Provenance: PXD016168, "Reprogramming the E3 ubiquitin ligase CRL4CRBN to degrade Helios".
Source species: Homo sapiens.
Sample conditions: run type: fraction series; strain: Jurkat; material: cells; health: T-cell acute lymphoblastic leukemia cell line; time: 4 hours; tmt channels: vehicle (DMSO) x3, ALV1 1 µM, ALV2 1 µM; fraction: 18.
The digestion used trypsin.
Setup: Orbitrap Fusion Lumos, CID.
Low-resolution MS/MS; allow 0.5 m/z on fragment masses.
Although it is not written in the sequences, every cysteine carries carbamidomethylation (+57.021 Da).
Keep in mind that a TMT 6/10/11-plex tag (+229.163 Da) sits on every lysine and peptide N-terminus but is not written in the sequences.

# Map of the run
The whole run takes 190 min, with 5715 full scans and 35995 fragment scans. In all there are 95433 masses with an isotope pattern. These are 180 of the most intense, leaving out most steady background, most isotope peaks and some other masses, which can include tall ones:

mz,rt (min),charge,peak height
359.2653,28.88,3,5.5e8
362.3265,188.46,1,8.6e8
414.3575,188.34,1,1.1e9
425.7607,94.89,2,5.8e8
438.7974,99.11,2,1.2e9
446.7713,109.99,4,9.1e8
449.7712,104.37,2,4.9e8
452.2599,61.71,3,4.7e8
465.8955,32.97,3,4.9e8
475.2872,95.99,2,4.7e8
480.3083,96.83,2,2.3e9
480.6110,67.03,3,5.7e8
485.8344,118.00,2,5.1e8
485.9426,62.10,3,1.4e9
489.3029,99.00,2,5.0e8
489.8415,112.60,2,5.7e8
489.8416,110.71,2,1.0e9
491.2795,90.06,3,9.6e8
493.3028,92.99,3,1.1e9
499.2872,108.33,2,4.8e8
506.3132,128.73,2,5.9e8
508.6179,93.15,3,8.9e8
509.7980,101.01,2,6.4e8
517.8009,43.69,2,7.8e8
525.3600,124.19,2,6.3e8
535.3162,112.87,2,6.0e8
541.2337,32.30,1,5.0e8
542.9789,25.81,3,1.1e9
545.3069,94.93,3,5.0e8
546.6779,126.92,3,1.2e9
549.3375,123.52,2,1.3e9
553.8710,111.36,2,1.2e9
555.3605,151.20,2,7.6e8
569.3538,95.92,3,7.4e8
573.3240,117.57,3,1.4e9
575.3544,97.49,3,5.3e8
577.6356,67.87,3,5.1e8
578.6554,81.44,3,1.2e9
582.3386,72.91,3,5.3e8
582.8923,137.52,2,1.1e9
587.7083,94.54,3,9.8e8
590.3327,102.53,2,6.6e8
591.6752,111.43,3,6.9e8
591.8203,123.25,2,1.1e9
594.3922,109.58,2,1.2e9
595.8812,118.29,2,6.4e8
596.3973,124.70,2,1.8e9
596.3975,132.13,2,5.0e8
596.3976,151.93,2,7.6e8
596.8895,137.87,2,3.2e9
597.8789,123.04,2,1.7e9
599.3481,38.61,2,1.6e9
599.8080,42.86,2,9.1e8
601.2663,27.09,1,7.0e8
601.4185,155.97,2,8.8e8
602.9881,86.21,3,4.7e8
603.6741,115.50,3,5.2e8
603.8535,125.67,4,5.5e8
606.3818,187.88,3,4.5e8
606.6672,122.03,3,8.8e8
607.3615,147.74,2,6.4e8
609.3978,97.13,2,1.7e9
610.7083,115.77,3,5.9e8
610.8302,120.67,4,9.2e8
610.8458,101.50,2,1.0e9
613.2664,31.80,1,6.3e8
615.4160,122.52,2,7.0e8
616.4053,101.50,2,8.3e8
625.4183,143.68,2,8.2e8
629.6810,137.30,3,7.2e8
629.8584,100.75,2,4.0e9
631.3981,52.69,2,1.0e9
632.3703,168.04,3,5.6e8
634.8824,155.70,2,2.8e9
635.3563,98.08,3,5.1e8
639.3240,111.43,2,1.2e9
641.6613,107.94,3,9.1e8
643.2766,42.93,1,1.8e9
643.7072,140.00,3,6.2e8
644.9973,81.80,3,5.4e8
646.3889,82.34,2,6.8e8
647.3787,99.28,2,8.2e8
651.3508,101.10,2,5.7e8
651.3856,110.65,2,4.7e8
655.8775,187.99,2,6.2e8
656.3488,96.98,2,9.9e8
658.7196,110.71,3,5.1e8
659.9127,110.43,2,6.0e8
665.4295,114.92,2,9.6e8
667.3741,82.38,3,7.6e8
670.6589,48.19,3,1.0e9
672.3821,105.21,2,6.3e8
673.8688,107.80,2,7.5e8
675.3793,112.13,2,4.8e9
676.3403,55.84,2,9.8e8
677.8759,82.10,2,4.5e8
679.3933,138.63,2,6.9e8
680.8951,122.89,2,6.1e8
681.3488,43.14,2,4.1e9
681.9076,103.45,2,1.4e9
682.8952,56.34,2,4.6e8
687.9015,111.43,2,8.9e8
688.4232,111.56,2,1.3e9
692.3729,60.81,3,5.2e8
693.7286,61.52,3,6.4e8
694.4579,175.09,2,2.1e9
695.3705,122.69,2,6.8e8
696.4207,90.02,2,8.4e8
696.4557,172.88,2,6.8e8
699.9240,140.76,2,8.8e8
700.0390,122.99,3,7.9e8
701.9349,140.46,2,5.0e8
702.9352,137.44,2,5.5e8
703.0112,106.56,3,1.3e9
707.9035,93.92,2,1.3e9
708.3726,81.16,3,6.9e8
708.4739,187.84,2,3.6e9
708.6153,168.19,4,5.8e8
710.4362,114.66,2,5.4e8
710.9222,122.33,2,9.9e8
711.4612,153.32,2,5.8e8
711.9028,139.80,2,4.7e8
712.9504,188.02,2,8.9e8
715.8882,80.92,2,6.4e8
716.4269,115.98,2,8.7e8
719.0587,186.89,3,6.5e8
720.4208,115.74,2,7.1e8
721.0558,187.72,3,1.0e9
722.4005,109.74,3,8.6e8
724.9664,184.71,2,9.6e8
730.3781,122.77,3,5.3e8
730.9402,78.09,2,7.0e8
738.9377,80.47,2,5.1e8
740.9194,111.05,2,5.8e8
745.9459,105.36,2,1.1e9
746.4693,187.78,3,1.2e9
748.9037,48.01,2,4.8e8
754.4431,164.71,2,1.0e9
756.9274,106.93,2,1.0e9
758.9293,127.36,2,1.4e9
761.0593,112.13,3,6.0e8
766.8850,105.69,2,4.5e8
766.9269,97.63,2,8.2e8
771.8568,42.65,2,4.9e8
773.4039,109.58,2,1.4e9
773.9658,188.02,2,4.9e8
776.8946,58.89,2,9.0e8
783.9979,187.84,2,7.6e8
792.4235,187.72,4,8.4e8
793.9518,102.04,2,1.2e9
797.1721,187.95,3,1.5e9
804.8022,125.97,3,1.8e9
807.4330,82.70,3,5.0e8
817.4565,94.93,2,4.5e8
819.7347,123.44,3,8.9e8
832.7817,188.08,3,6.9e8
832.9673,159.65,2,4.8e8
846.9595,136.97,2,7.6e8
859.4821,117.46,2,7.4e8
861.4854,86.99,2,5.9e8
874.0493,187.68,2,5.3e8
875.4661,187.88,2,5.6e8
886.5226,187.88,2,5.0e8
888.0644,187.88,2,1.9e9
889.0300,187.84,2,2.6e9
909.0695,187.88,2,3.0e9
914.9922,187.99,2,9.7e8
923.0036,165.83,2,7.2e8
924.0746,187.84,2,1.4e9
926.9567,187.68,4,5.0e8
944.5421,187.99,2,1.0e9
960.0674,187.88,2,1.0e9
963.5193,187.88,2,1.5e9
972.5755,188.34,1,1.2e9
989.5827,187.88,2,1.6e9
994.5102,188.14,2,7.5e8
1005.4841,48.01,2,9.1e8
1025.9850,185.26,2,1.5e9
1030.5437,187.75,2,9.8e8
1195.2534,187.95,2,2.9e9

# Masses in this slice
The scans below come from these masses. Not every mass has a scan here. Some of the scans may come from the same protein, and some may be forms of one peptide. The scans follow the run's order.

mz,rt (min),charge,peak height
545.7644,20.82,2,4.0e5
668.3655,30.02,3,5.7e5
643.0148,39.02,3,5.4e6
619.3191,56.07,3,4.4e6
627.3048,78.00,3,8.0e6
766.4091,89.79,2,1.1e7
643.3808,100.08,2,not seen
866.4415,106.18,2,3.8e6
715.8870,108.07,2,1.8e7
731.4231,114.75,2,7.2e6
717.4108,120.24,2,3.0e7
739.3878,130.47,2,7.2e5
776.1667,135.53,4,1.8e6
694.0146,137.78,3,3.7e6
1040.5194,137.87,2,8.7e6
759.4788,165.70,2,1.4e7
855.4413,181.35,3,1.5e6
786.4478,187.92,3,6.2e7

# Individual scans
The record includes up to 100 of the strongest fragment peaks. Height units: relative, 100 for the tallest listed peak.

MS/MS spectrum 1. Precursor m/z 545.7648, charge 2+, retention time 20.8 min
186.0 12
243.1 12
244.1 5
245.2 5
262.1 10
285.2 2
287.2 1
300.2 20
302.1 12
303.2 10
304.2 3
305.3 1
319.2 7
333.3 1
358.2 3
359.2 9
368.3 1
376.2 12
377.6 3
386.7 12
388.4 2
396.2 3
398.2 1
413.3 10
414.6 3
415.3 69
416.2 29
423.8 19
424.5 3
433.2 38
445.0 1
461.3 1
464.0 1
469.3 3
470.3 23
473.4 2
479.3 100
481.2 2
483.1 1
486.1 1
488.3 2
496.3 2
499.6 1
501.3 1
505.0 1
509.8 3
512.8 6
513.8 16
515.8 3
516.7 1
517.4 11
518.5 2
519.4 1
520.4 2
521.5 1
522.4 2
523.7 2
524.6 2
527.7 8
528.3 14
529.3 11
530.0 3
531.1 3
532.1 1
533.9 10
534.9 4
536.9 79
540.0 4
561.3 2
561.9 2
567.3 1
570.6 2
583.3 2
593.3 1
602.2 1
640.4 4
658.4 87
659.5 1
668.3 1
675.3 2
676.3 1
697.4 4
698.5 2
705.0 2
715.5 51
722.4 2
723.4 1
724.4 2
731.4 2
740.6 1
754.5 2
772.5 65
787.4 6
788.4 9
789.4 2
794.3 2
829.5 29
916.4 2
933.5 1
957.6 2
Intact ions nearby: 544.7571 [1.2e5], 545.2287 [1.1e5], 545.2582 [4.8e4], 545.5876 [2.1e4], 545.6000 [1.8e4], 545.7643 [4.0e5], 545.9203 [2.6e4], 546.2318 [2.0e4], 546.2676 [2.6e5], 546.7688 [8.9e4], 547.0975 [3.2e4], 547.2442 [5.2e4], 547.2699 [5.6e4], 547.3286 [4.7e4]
Candidates, best first:
1. GEELGGGQD: confident, 99%
Assigned peaks: 658.4 b4 | 536.9 p-H2O^2 | 772.5 b6 | 715.5 b5 | 433.2 y5 | 829.5 b7 | 528.3 y6-H2O or b3-NH3 | 376.2 y4 | 302.1 y3-NH3 | 517.4 a3 | 262.1 y2 | 359.2 y4-NH3 | 319.2 y3 | 787.4 y8-NH3 | 245.2 y2-NH3 | 697.4 b5-H2O | 640.4 b4-H2O | 358.2 y4-H2O | 957.6 b8 | 754.5 b6-H2O | 388.4 a2 | 675.3 y7 | 698.5 b5-H2O iso1 | 659.5 b4 iso1

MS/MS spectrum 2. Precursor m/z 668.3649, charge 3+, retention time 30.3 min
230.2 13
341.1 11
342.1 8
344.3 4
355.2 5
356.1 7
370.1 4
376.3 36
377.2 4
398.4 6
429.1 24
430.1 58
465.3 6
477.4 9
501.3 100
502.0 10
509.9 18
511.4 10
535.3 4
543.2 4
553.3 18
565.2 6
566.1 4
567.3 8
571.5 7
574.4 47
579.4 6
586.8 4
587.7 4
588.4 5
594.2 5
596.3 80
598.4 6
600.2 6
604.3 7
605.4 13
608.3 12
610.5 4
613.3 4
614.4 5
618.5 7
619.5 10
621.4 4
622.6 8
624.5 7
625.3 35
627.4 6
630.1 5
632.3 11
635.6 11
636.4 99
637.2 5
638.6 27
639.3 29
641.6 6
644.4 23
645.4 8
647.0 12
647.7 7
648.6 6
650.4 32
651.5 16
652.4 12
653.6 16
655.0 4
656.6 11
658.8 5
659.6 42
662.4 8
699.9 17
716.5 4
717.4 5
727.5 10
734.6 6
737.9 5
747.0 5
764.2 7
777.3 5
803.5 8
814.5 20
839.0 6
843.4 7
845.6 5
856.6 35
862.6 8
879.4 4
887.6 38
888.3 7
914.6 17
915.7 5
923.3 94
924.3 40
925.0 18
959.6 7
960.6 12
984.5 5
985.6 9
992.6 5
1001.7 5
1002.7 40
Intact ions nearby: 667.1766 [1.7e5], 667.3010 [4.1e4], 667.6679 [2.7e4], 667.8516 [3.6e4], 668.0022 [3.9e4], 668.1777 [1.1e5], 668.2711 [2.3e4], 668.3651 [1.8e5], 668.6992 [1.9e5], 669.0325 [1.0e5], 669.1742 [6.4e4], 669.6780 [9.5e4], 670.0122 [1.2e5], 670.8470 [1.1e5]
Candidates, best first:
1. PALSEEERQEQTK: confident, 99%
Assigned peaks: 574.4 y7^2 | 376.3 y1 | 856.6 b6 | 639.3 y8^2 | 429.1 b6^2 | 814.5 b12^2 | 509.9 y6^2 | 699.9 b10^2 | 605.4 y3 | 635.6 b9^2 | 511.4 b3 | 727.5 b5 | 477.4 y2 | 985.6 b7 | 862.6 y5 | 803.5 y11^2 | 398.4 b2 | 839.0 y12^2 | 734.6 y4 | 598.4 b4 | 747.0 y10^2 | 377.2 y1 iso1 | 716.5 y4-H2O

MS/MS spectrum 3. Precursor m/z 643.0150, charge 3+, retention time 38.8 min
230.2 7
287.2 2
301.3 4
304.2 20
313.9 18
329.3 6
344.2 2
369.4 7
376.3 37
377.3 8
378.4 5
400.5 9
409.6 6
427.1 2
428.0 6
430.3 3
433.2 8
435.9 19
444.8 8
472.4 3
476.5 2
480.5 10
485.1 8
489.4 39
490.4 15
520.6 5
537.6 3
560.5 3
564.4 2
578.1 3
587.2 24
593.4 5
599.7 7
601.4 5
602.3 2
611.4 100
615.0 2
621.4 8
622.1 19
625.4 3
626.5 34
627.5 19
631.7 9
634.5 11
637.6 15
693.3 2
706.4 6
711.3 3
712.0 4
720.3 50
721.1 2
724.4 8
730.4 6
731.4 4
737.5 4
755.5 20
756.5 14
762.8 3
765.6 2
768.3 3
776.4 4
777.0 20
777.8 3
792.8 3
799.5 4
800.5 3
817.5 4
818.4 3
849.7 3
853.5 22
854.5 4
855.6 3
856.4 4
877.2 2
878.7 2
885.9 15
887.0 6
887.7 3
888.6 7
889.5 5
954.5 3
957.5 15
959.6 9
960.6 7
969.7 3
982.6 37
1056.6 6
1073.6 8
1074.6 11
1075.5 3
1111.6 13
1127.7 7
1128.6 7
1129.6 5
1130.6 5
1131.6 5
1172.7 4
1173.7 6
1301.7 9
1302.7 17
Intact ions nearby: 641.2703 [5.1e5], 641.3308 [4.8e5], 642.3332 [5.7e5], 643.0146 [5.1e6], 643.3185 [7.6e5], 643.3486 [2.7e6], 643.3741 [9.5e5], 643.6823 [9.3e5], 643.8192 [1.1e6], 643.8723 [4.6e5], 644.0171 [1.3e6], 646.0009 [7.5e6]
Candidates, best first:
1. NQEESAANVEHLK: confident, 99%
Assigned peaks: 720.3 b11^2 | 489.4 y2 | 376.3 y1 | 626.5 y3 | 587.2 b9^2 | 755.5 y4 | 435.9 b6-H2O^2 | 627.5 y3 iso1 | 313.9 y3^2 | 490.4 y2 iso1 | 480.5 b7^2 | 959.6 b7 | 1301.7 b10 | 1073.6 b8 | 377.3 y1 iso1 | 888.6 b6 | 730.4 b4 | 601.4 b3 | 817.5 b5 | 737.5 y4-H2O | 1172.7 b9 | 344.2 b1 | 602.3 b3 iso1

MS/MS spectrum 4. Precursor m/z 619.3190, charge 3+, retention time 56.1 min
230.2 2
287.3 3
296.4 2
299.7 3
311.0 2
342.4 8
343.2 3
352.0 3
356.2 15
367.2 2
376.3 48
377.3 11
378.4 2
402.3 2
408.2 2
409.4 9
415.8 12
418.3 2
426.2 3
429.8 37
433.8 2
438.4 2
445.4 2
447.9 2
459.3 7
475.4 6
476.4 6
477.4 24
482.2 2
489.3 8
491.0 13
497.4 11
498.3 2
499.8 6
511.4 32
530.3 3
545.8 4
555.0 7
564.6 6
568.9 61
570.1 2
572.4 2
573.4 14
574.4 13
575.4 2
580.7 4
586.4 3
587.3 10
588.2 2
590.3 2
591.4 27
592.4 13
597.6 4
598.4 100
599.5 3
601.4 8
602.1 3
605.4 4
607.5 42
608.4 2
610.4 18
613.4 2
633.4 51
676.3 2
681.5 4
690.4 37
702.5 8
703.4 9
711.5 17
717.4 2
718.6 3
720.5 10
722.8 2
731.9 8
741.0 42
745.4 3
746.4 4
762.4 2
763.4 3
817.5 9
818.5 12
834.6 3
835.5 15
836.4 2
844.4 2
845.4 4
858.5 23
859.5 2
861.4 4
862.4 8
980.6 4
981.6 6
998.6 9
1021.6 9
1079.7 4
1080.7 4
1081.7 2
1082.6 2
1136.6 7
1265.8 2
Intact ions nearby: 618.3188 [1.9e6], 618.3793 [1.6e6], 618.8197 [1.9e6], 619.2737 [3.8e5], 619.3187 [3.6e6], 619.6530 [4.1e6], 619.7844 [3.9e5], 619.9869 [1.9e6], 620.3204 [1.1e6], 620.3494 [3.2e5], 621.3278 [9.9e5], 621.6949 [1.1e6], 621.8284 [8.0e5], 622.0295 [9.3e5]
Candidates, best first:
1. HACIFYDENTK: confident, 99%
Assigned peaks: 598.4 b3 | 568.9 b7^2 | 633.4 b8^2 | 376.3 y1 | 741.0 b10^2 | 690.4 b9^2 | 429.8 b5^2 | 511.4 b6^2 | 591.4 y3 | 477.4 y2 | 858.5 b5 | 711.5 b4 | 356.2 b4^2 | 835.5 y5 | 573.4 y7^2 | 491.0 y6-H2O^2 | 592.4 y3 iso1 | 818.5 y5-NH3 | 377.3 y1 iso1 | 720.5 y4 | 998.6 y6 | 1021.6 b6 | 703.4 y4-NH3 | 817.5 y5-H2O | 409.4 y5-H2O^2 | 731.9 b10-H2O^2 | 702.5 y4-H2O | 459.3 y2-H2O | 1136.6 b7 | 499.8 y6^2 | 981.6 y6-NH3 | 299.7 b3^2 | 745.4 y10^2 | 599.5 b3 iso1 | 1265.8 b8 | 438.4 b2 | 367.2 b1 | 859.5 b5 iso1 | 418.3 y5^2 | 836.4 y5 iso1

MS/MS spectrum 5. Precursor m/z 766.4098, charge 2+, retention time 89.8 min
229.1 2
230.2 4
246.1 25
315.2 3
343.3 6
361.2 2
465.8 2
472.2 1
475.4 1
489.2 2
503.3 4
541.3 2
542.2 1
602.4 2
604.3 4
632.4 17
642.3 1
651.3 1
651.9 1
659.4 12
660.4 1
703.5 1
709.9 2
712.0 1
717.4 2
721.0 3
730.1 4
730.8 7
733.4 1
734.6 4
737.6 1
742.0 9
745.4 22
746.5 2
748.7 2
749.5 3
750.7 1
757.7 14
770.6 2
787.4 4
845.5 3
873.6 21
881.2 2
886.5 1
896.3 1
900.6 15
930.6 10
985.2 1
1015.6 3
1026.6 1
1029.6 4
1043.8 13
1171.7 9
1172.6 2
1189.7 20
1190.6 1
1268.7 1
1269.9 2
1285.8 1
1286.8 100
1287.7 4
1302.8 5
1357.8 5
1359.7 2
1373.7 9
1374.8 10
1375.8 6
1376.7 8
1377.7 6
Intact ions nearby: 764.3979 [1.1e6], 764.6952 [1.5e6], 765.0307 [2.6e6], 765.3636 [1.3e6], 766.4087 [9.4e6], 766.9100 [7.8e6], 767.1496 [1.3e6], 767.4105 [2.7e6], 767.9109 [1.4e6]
Candidates, best first:
1. LCELQGLQDAR: confident, 99%
Assigned peaks: 1286.8 b9 | 246.1 y2 | 745.4 b4 | 873.6 b5 | 1189.7 y10 | 632.4 b3 | 900.6 y8 | 757.7 p-H2O^2 | 1043.8 b7 | 659.4 y6 | 930.6 b6 | 1171.7 b8 | 1357.8 b10 | 787.4 y7 | 604.3 a3 | 1287.7 b9 iso1 | 1029.6 y9 | 503.3 b2 | 1015.6 a7 | 845.5 a5 | 1269.9 b9-NH3 | 229.1 y2-NH3 | 602.4 y5 | 746.5 b4 iso1 | 1190.6 y10 iso1 | 1268.7 b9-H2O | 660.4 y6 iso1

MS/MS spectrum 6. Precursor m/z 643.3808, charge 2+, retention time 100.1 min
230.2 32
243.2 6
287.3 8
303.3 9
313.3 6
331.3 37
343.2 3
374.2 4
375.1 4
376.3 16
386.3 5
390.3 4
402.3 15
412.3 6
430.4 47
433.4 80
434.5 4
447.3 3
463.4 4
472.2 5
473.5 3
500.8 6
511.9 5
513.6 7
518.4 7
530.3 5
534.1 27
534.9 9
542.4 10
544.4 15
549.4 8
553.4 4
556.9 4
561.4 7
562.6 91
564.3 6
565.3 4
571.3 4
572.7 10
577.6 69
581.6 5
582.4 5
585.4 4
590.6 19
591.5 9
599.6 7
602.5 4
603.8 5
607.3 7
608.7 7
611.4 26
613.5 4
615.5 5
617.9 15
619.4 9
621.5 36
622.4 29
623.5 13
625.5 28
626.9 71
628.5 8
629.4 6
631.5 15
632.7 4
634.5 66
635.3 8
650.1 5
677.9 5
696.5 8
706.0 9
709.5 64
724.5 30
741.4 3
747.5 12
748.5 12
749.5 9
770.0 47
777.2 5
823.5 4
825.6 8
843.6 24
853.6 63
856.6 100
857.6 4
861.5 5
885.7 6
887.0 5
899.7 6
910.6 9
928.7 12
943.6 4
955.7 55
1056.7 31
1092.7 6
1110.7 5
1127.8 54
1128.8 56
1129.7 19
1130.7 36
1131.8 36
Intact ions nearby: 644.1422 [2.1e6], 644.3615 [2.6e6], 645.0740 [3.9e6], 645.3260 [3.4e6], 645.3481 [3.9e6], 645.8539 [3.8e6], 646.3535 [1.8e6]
Candidates, best first:
1. TVFFEGK: confident, 99%
Assigned peaks: 856.6 y5 | 433.4 y2 | 577.6 b3 | 634.5 p-H2O^2 | 709.5 y4 | 853.6 b5 | 955.7 y6 | 430.4 b2 | 331.3 b1 | 724.5 b4 | 376.3 y1 | 402.3 a2 | 544.4 y3-H2O | 910.6 b6 | 303.3 a1 | 696.5 a4 | 549.4 a3 | 857.6 y5 iso1 | 434.5 y2 iso1

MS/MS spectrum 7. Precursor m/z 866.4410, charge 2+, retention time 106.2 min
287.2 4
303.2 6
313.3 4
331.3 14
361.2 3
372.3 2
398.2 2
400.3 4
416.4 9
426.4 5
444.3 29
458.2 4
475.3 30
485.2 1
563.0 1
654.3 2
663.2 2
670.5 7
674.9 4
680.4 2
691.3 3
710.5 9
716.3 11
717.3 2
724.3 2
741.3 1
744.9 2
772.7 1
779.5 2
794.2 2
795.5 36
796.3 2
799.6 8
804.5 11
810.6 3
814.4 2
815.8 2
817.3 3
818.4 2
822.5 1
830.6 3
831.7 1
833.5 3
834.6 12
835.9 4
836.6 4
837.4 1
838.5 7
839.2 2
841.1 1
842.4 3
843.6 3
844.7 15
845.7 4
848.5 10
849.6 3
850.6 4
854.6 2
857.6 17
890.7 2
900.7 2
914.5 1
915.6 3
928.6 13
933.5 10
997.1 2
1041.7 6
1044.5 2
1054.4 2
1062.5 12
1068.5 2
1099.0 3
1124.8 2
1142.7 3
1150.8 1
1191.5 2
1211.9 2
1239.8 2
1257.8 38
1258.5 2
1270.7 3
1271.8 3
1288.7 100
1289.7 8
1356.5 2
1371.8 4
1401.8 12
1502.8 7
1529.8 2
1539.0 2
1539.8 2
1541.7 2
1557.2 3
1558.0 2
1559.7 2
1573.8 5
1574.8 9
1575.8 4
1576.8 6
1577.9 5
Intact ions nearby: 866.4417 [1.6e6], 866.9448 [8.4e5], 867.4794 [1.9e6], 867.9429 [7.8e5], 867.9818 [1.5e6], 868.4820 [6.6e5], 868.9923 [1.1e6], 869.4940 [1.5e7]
Candidates, best first:
1. TIPEEELTDNWR: confident, 99%
Assigned peaks: 1288.7 y10 | 1257.8 b9 | 475.3 y3 | 444.3 b2 | 857.6 p-H2O^2 | 331.3 b1 | 928.6 b6 | 1401.8 y11 | 1062.5 y8 | 804.5 y6 | 933.5 y7 | 416.4 a2 | 799.6 b5 | 1289.7 y10 iso1 | 670.5 b4 | 1041.7 b7 | 303.2 a1 | 426.4 b2-H2O | 1371.8 b10 | 1142.7 b8 | 361.2 y2 | 915.6 y7-H2O | 1270.7 y10-H2O | 1271.8 y10-H2O iso1 | 691.3 y5 | 1239.8 b9-H2O | 1539.8 b11-H2O

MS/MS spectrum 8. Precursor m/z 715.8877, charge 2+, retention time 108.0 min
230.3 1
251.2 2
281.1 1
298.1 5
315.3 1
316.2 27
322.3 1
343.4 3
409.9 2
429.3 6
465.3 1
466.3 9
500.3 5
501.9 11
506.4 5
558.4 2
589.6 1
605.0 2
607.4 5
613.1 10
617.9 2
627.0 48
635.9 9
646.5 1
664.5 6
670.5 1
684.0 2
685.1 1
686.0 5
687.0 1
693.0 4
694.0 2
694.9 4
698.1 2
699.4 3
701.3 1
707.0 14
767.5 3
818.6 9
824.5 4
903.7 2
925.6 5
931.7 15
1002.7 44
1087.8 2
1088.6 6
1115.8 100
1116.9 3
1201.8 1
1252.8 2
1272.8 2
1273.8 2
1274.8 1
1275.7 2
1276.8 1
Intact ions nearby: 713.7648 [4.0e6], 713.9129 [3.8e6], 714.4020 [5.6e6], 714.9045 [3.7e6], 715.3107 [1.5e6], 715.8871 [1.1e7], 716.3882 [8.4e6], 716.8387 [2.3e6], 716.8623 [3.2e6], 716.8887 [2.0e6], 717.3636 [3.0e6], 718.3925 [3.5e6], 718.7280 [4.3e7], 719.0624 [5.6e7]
Candidates, best first:
1. LYTGPGLAIHC: confident, 99%
Assigned peaks: 1115.8 b9 | 627.0 b10^2 | 1002.7 b8 | 316.2 y2 | 931.7 b7 | 707.0 p-H2O^2 | 818.6 b6 | 429.3 y3 | 1088.6 y10 | 664.5 b4 | 298.1 y2-H2O | 500.3 y4 | 607.4 b3 | 925.6 y9 | 506.4 b2 | 824.5 y8 | 1116.9 b9 iso1 | 767.5 y7 | 343.4 b1 | 1087.8 a9 | 903.7 a7 | 1252.8 b10 | 646.5 b4-H2O

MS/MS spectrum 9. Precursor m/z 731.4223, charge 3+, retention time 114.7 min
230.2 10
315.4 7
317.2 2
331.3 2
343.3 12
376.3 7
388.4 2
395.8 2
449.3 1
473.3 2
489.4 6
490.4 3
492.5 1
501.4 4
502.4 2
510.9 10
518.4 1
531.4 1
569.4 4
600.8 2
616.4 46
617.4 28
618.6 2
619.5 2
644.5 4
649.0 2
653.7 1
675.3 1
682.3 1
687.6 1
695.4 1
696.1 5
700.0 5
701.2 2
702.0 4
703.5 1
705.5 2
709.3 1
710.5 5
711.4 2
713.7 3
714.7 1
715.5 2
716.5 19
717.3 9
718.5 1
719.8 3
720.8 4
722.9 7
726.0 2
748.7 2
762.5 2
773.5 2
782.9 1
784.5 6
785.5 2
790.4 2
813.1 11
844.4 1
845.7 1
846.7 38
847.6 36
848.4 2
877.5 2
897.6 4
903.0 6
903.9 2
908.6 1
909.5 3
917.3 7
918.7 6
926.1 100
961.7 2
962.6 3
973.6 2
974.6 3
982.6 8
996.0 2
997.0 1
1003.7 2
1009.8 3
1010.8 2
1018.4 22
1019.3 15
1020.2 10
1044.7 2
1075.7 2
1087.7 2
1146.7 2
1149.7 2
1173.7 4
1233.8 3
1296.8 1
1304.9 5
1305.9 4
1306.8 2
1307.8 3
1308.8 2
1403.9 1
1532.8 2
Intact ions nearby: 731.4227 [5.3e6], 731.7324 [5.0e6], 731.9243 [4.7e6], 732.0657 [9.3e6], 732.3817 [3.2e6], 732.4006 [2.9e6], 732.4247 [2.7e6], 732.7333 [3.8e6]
Candidates, best first: unidentified

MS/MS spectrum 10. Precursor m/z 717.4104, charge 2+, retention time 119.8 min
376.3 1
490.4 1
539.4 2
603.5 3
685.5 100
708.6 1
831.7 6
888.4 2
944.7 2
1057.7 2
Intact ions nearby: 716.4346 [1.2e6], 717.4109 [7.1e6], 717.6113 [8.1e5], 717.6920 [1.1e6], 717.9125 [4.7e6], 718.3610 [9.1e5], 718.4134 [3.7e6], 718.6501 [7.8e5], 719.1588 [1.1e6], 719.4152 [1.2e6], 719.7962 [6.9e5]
Candidates, best first:
1. M[Oxidation]ILPVGAANFR: fairly confident, 90%
Assigned peaks: 831.7 y8 | 603.5 b3 | 944.7 y9

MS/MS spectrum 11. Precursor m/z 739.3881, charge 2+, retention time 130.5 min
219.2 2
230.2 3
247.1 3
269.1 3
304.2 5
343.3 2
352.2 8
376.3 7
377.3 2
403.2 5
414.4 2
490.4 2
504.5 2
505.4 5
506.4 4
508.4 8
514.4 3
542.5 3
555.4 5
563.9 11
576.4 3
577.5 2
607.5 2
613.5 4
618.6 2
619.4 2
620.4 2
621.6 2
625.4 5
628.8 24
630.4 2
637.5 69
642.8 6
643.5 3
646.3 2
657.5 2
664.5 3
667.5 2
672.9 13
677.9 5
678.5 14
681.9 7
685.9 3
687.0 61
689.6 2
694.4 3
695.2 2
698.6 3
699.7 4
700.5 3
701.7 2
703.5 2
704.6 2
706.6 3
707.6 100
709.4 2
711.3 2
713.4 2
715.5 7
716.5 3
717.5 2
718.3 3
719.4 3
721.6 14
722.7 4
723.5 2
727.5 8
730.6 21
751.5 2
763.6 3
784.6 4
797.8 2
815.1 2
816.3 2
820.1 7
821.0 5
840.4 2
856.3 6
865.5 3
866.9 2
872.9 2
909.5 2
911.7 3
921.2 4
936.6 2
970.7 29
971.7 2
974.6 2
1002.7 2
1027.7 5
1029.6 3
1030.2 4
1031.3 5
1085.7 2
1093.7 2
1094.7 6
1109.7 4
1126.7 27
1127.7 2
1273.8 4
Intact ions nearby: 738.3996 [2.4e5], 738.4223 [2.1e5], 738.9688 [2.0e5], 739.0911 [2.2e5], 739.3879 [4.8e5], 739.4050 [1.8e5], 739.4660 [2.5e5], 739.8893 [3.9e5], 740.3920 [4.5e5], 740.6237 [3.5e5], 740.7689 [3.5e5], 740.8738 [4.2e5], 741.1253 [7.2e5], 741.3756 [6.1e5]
Candidates, best first:
1. LAQANGWGVM[Oxidation]VS: confident, 99%
Assigned peaks: 970.7 b7 | 1126.7 b9 | 730.6 p-H2O^2 | 727.5 b5 | 508.4 y5 | 352.2 y3 | 1027.7 b8 | 784.6 b6 | 1273.8 b10 | 613.5 b4 | 1109.7 b9-NH3 | 542.5 b3 | 865.5 y8 | 694.4 y6 | 514.4 a3 | 709.4 b5-H2O | 751.5 y7 | 936.6 y9 | 343.3 b1 | 490.4 y5-H2O | 1127.7 b9 iso1 | 971.7 b7 iso1 | 414.4 b2

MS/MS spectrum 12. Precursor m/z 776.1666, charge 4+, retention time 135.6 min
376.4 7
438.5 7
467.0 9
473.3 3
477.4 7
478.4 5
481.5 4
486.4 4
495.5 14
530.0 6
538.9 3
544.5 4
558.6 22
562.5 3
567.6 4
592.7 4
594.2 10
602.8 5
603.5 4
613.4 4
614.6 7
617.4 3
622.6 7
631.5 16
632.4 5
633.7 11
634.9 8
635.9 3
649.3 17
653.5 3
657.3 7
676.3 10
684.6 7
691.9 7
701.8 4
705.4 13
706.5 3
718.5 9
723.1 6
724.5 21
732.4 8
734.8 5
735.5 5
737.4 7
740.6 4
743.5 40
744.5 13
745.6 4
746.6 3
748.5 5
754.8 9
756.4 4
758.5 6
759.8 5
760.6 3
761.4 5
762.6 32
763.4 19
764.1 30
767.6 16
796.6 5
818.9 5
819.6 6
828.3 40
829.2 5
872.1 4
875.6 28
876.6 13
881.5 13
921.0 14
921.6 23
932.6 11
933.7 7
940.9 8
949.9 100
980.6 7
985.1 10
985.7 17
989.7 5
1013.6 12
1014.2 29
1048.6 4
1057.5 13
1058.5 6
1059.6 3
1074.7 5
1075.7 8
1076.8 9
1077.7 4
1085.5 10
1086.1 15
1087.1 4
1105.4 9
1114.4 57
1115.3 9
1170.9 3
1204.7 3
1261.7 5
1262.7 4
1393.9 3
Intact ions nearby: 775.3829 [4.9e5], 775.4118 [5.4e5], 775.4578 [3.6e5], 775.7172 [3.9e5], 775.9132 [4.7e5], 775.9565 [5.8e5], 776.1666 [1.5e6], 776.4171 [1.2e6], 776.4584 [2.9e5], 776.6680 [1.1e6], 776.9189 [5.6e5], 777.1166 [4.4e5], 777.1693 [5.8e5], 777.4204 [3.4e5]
Candidates, best first:
1. ASSSSLIGGSGAGWEGTALLHHGSYIK: confident, 99%
Assigned peaks: 949.9 y15^2 | 1114.4 y20^2 | 828.3 y13^2 | 743.5 y20^3 | 762.6 b6 | 875.6 b7 | 724.5 b14^2 or y19^3 | 763.4 b6 iso1 | 649.3 b5 | 631.5 b13^2 or b5-H2O | 921.0 y14^2 | 495.5 b9^2 | 705.4 y18^3 | 1057.5 y18^2 | 876.6 b7 iso1 | 1013.6 y17^2 | 932.6 b8 | 633.7 y15^3 | 676.3 y17^3 | 985.1 y16^2 | 1085.5 b21^2 or y19^2 | 376.4 y1 | 796.6 y5 | 1261.7 b13 | 989.7 b9 | 1262.7 b13 iso1 | 1204.7 b12 | 562.5 b4

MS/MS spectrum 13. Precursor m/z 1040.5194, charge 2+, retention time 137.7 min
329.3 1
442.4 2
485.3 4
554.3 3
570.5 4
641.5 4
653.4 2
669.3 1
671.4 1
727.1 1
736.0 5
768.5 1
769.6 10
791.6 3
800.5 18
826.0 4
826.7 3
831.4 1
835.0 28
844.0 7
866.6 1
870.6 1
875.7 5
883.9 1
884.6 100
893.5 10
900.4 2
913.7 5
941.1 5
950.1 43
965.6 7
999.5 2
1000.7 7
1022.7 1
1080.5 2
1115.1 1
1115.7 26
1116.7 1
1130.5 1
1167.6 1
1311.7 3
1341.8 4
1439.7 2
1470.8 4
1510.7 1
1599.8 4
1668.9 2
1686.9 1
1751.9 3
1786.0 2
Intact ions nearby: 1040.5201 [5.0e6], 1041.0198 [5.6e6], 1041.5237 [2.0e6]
Candidates, best first:
1. VLQAQGSSDPEEESVLY: confident, 99%
Assigned peaks: 1115.7 b9 | 769.6 b5 | 965.6 y8 | 1000.7 b8 | 913.7 b7 | 1341.8 b11 | 1599.8 b13 | 641.5 b4 | 570.5 b3 | 1470.8 b12 | 826.7 b6 | 1311.7 y12 | 1751.9 y16 | 1786.0 b15 | 1080.5 y9 | 442.4 b2 | 1668.9 b14-H2O | 1686.9 b14 | 329.3 b1 | 1116.7 b9 iso1

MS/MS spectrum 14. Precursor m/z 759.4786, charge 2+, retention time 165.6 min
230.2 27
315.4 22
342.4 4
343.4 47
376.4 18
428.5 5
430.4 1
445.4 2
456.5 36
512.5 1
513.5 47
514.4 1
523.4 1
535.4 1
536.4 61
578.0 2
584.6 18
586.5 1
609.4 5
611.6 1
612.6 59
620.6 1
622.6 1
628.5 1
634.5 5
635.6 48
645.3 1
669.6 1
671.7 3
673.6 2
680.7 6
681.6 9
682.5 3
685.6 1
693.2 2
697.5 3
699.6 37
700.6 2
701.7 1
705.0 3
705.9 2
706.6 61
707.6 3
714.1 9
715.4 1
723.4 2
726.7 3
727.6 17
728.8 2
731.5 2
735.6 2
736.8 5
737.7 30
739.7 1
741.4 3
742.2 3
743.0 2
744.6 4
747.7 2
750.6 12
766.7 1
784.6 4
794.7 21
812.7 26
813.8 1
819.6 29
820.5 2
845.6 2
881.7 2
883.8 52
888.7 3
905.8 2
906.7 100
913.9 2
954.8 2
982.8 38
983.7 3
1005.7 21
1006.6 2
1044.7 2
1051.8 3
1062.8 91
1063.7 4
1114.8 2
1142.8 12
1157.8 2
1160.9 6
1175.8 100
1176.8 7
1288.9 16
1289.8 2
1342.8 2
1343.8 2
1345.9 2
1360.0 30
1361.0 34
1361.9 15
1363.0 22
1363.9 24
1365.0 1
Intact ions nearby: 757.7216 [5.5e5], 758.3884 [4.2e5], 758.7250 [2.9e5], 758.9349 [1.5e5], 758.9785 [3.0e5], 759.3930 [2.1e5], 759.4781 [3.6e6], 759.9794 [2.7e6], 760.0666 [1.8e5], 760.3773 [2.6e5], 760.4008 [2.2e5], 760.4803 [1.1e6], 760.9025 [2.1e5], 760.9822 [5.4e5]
Candidates, best first:
1. ILGVSLAVCK: confident, 99%
Assigned peaks: 906.7 y6 | 1175.8 y9 | 1062.8 y8 | 536.4 y2 | 706.6 y4 | 612.6 b4 | 883.8 b7 | 635.6 y3 | 513.5 b3 | 343.4 b1 | 982.8 b8 | 699.6 b5 | 456.5 b2 | 819.6 y5 | 812.7 b6 | 315.4 a1 | 794.7 b6-H2O | 1005.7 y7 | 376.4 y1 | 584.6 a4 | 750.6 p-H2O^2 | 1142.8 b9 | 681.6 b5-H2O | 1176.8 y9 iso1 | 428.5 a2 | 1063.7 y8 iso1 | 784.6 a6 | 983.7 b8 iso1 | 888.7 y6-H2O | 682.5 b5-H2O iso1 | 707.6 y4 iso1 | 671.7 a5 | 954.8 a8 | 1114.8 a9 | 820.5 y5 iso1 | 700.6 b5 iso1 | 1006.6 y7 iso1 | 514.4 b3 iso1 | 813.8 b6 iso1

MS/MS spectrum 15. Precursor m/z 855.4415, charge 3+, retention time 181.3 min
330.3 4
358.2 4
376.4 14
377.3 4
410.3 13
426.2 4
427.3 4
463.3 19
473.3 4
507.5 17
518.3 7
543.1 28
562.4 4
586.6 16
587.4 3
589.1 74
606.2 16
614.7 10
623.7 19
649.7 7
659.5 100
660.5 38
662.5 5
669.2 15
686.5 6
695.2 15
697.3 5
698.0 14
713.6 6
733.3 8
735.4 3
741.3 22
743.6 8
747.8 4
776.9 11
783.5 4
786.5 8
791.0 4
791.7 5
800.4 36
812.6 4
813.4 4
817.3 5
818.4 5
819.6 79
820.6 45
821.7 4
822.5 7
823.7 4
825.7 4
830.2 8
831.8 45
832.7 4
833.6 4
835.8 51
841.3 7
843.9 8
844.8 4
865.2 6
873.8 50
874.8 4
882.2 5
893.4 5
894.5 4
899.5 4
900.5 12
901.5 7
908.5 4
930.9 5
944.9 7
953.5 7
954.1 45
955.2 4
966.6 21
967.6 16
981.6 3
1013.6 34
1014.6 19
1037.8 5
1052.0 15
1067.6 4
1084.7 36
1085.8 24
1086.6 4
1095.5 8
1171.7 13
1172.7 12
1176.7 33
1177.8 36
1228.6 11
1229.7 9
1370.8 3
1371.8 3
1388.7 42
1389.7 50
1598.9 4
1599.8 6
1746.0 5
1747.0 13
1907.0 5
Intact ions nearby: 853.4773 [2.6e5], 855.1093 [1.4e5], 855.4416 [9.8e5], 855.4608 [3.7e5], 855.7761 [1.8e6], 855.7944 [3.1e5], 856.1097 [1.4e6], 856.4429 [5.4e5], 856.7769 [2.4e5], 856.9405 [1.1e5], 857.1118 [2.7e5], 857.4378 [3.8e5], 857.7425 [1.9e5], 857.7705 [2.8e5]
Candidates, best first:
1. PVNDMNIASGCPLFCPVSK: confident, 99%
Assigned peaks: 659.5 y4 | 819.6 y5 | 589.1 y8^2 | 873.8 b14^2 | 820.6 y5 iso1 | 1388.7 b11 | 660.5 y4 iso1 | 1084.7 b8 | 800.4 b13^2 | 1013.6 b7 | 1176.7 y8 | 543.1 b8^2 | 1085.8 b8 iso1 | 741.3 y11^2 | 966.6 y6 | 463.3 y2 | 1014.6 b7 iso1 | 507.5 b7^2 | 586.6 b9^2 | 967.6 y6 iso1 | 606.2 b10-H2O^2 | 669.2 y9^2 | 695.2 b11^2 | 376.4 y1 | 410.3 y5^2 | 1171.7 b9 | 900.5 b6 | 1172.7 b9 iso1 | 1228.6 b10 | 614.7 b10^2 | 1229.7 b10 iso1 | 1095.5 b18^2 | 786.5 b5 | 743.6 b12^2 | 953.5 b15^2 | 901.5 b6 iso1 | 1746.0 b14 | 562.4 y3 | 426.2 b2 | 377.3 y1 iso1 | 330.3 y4^2 | 1067.6 b8-NH3 | 1598.9 b13 | 791.0 b13-H2O^2 | 1370.8 b11-H2O

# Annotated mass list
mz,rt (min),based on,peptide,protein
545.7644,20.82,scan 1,GEELGGGQD,UBXN1
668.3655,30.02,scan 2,PALSEEERQEQTK,UBXN1
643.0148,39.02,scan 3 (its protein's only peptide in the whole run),NQEESAANVEHLK,RGPD1 (or a close relative) (rests on one peptide)
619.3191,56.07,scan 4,HACIFYDENTK,PHF12
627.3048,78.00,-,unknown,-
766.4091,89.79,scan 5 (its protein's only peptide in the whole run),LCELQGLQDAR,LIPT2 (rests on one peptide)
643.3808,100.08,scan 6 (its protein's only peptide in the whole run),TVFFEGK,RORC (rests on one peptide)
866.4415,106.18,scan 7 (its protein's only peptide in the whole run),TIPEEELTDNWR,ESPL1 (rests on one peptide)
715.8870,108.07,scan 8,LYTGPGLAIHC,ZNF207
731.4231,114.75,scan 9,unknown,-
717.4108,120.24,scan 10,M[Oxidation]ILPVGAANFR,ENO1
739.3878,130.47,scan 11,LAQANGWGVM[Oxidation]VS,ENO1
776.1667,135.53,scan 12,ASSSSLIGGSGAGWEGTALLHHGSYIK,PHF12
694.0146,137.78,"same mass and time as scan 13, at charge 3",VLQAQGSSDPEEESVLY,TOMM34
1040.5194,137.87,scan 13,VLQAQGSSDPEEESVLY,TOMM34
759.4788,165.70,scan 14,ILGVSLAVCK,ENO1 (or a close relative)
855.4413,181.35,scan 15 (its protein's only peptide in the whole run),PVNDMNIASGCPLFCPVSK,TRAF2 (rests on one peptide)
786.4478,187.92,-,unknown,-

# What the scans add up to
- Scans 1 and 2: 2 peptides of UBX domain-containing protein 1 (UBXN1, Q04323). These scans cover residues 84-96 and 248-256 of its 297 residues.
- Scans 4 and 12: 2 peptides of PHD finger protein 12 (PHF12, Q96QT6). These scans cover residues 840-850 and 928-954 of its 1004 residues.
- Scans 10, 11 and 14: 3 peptides of Alpha-enolase (ENO1, P06733). These scans cover residues 111-120, 169-179 and 359-370 of its 434 residues. 1 of the peptides could also come from a close relative.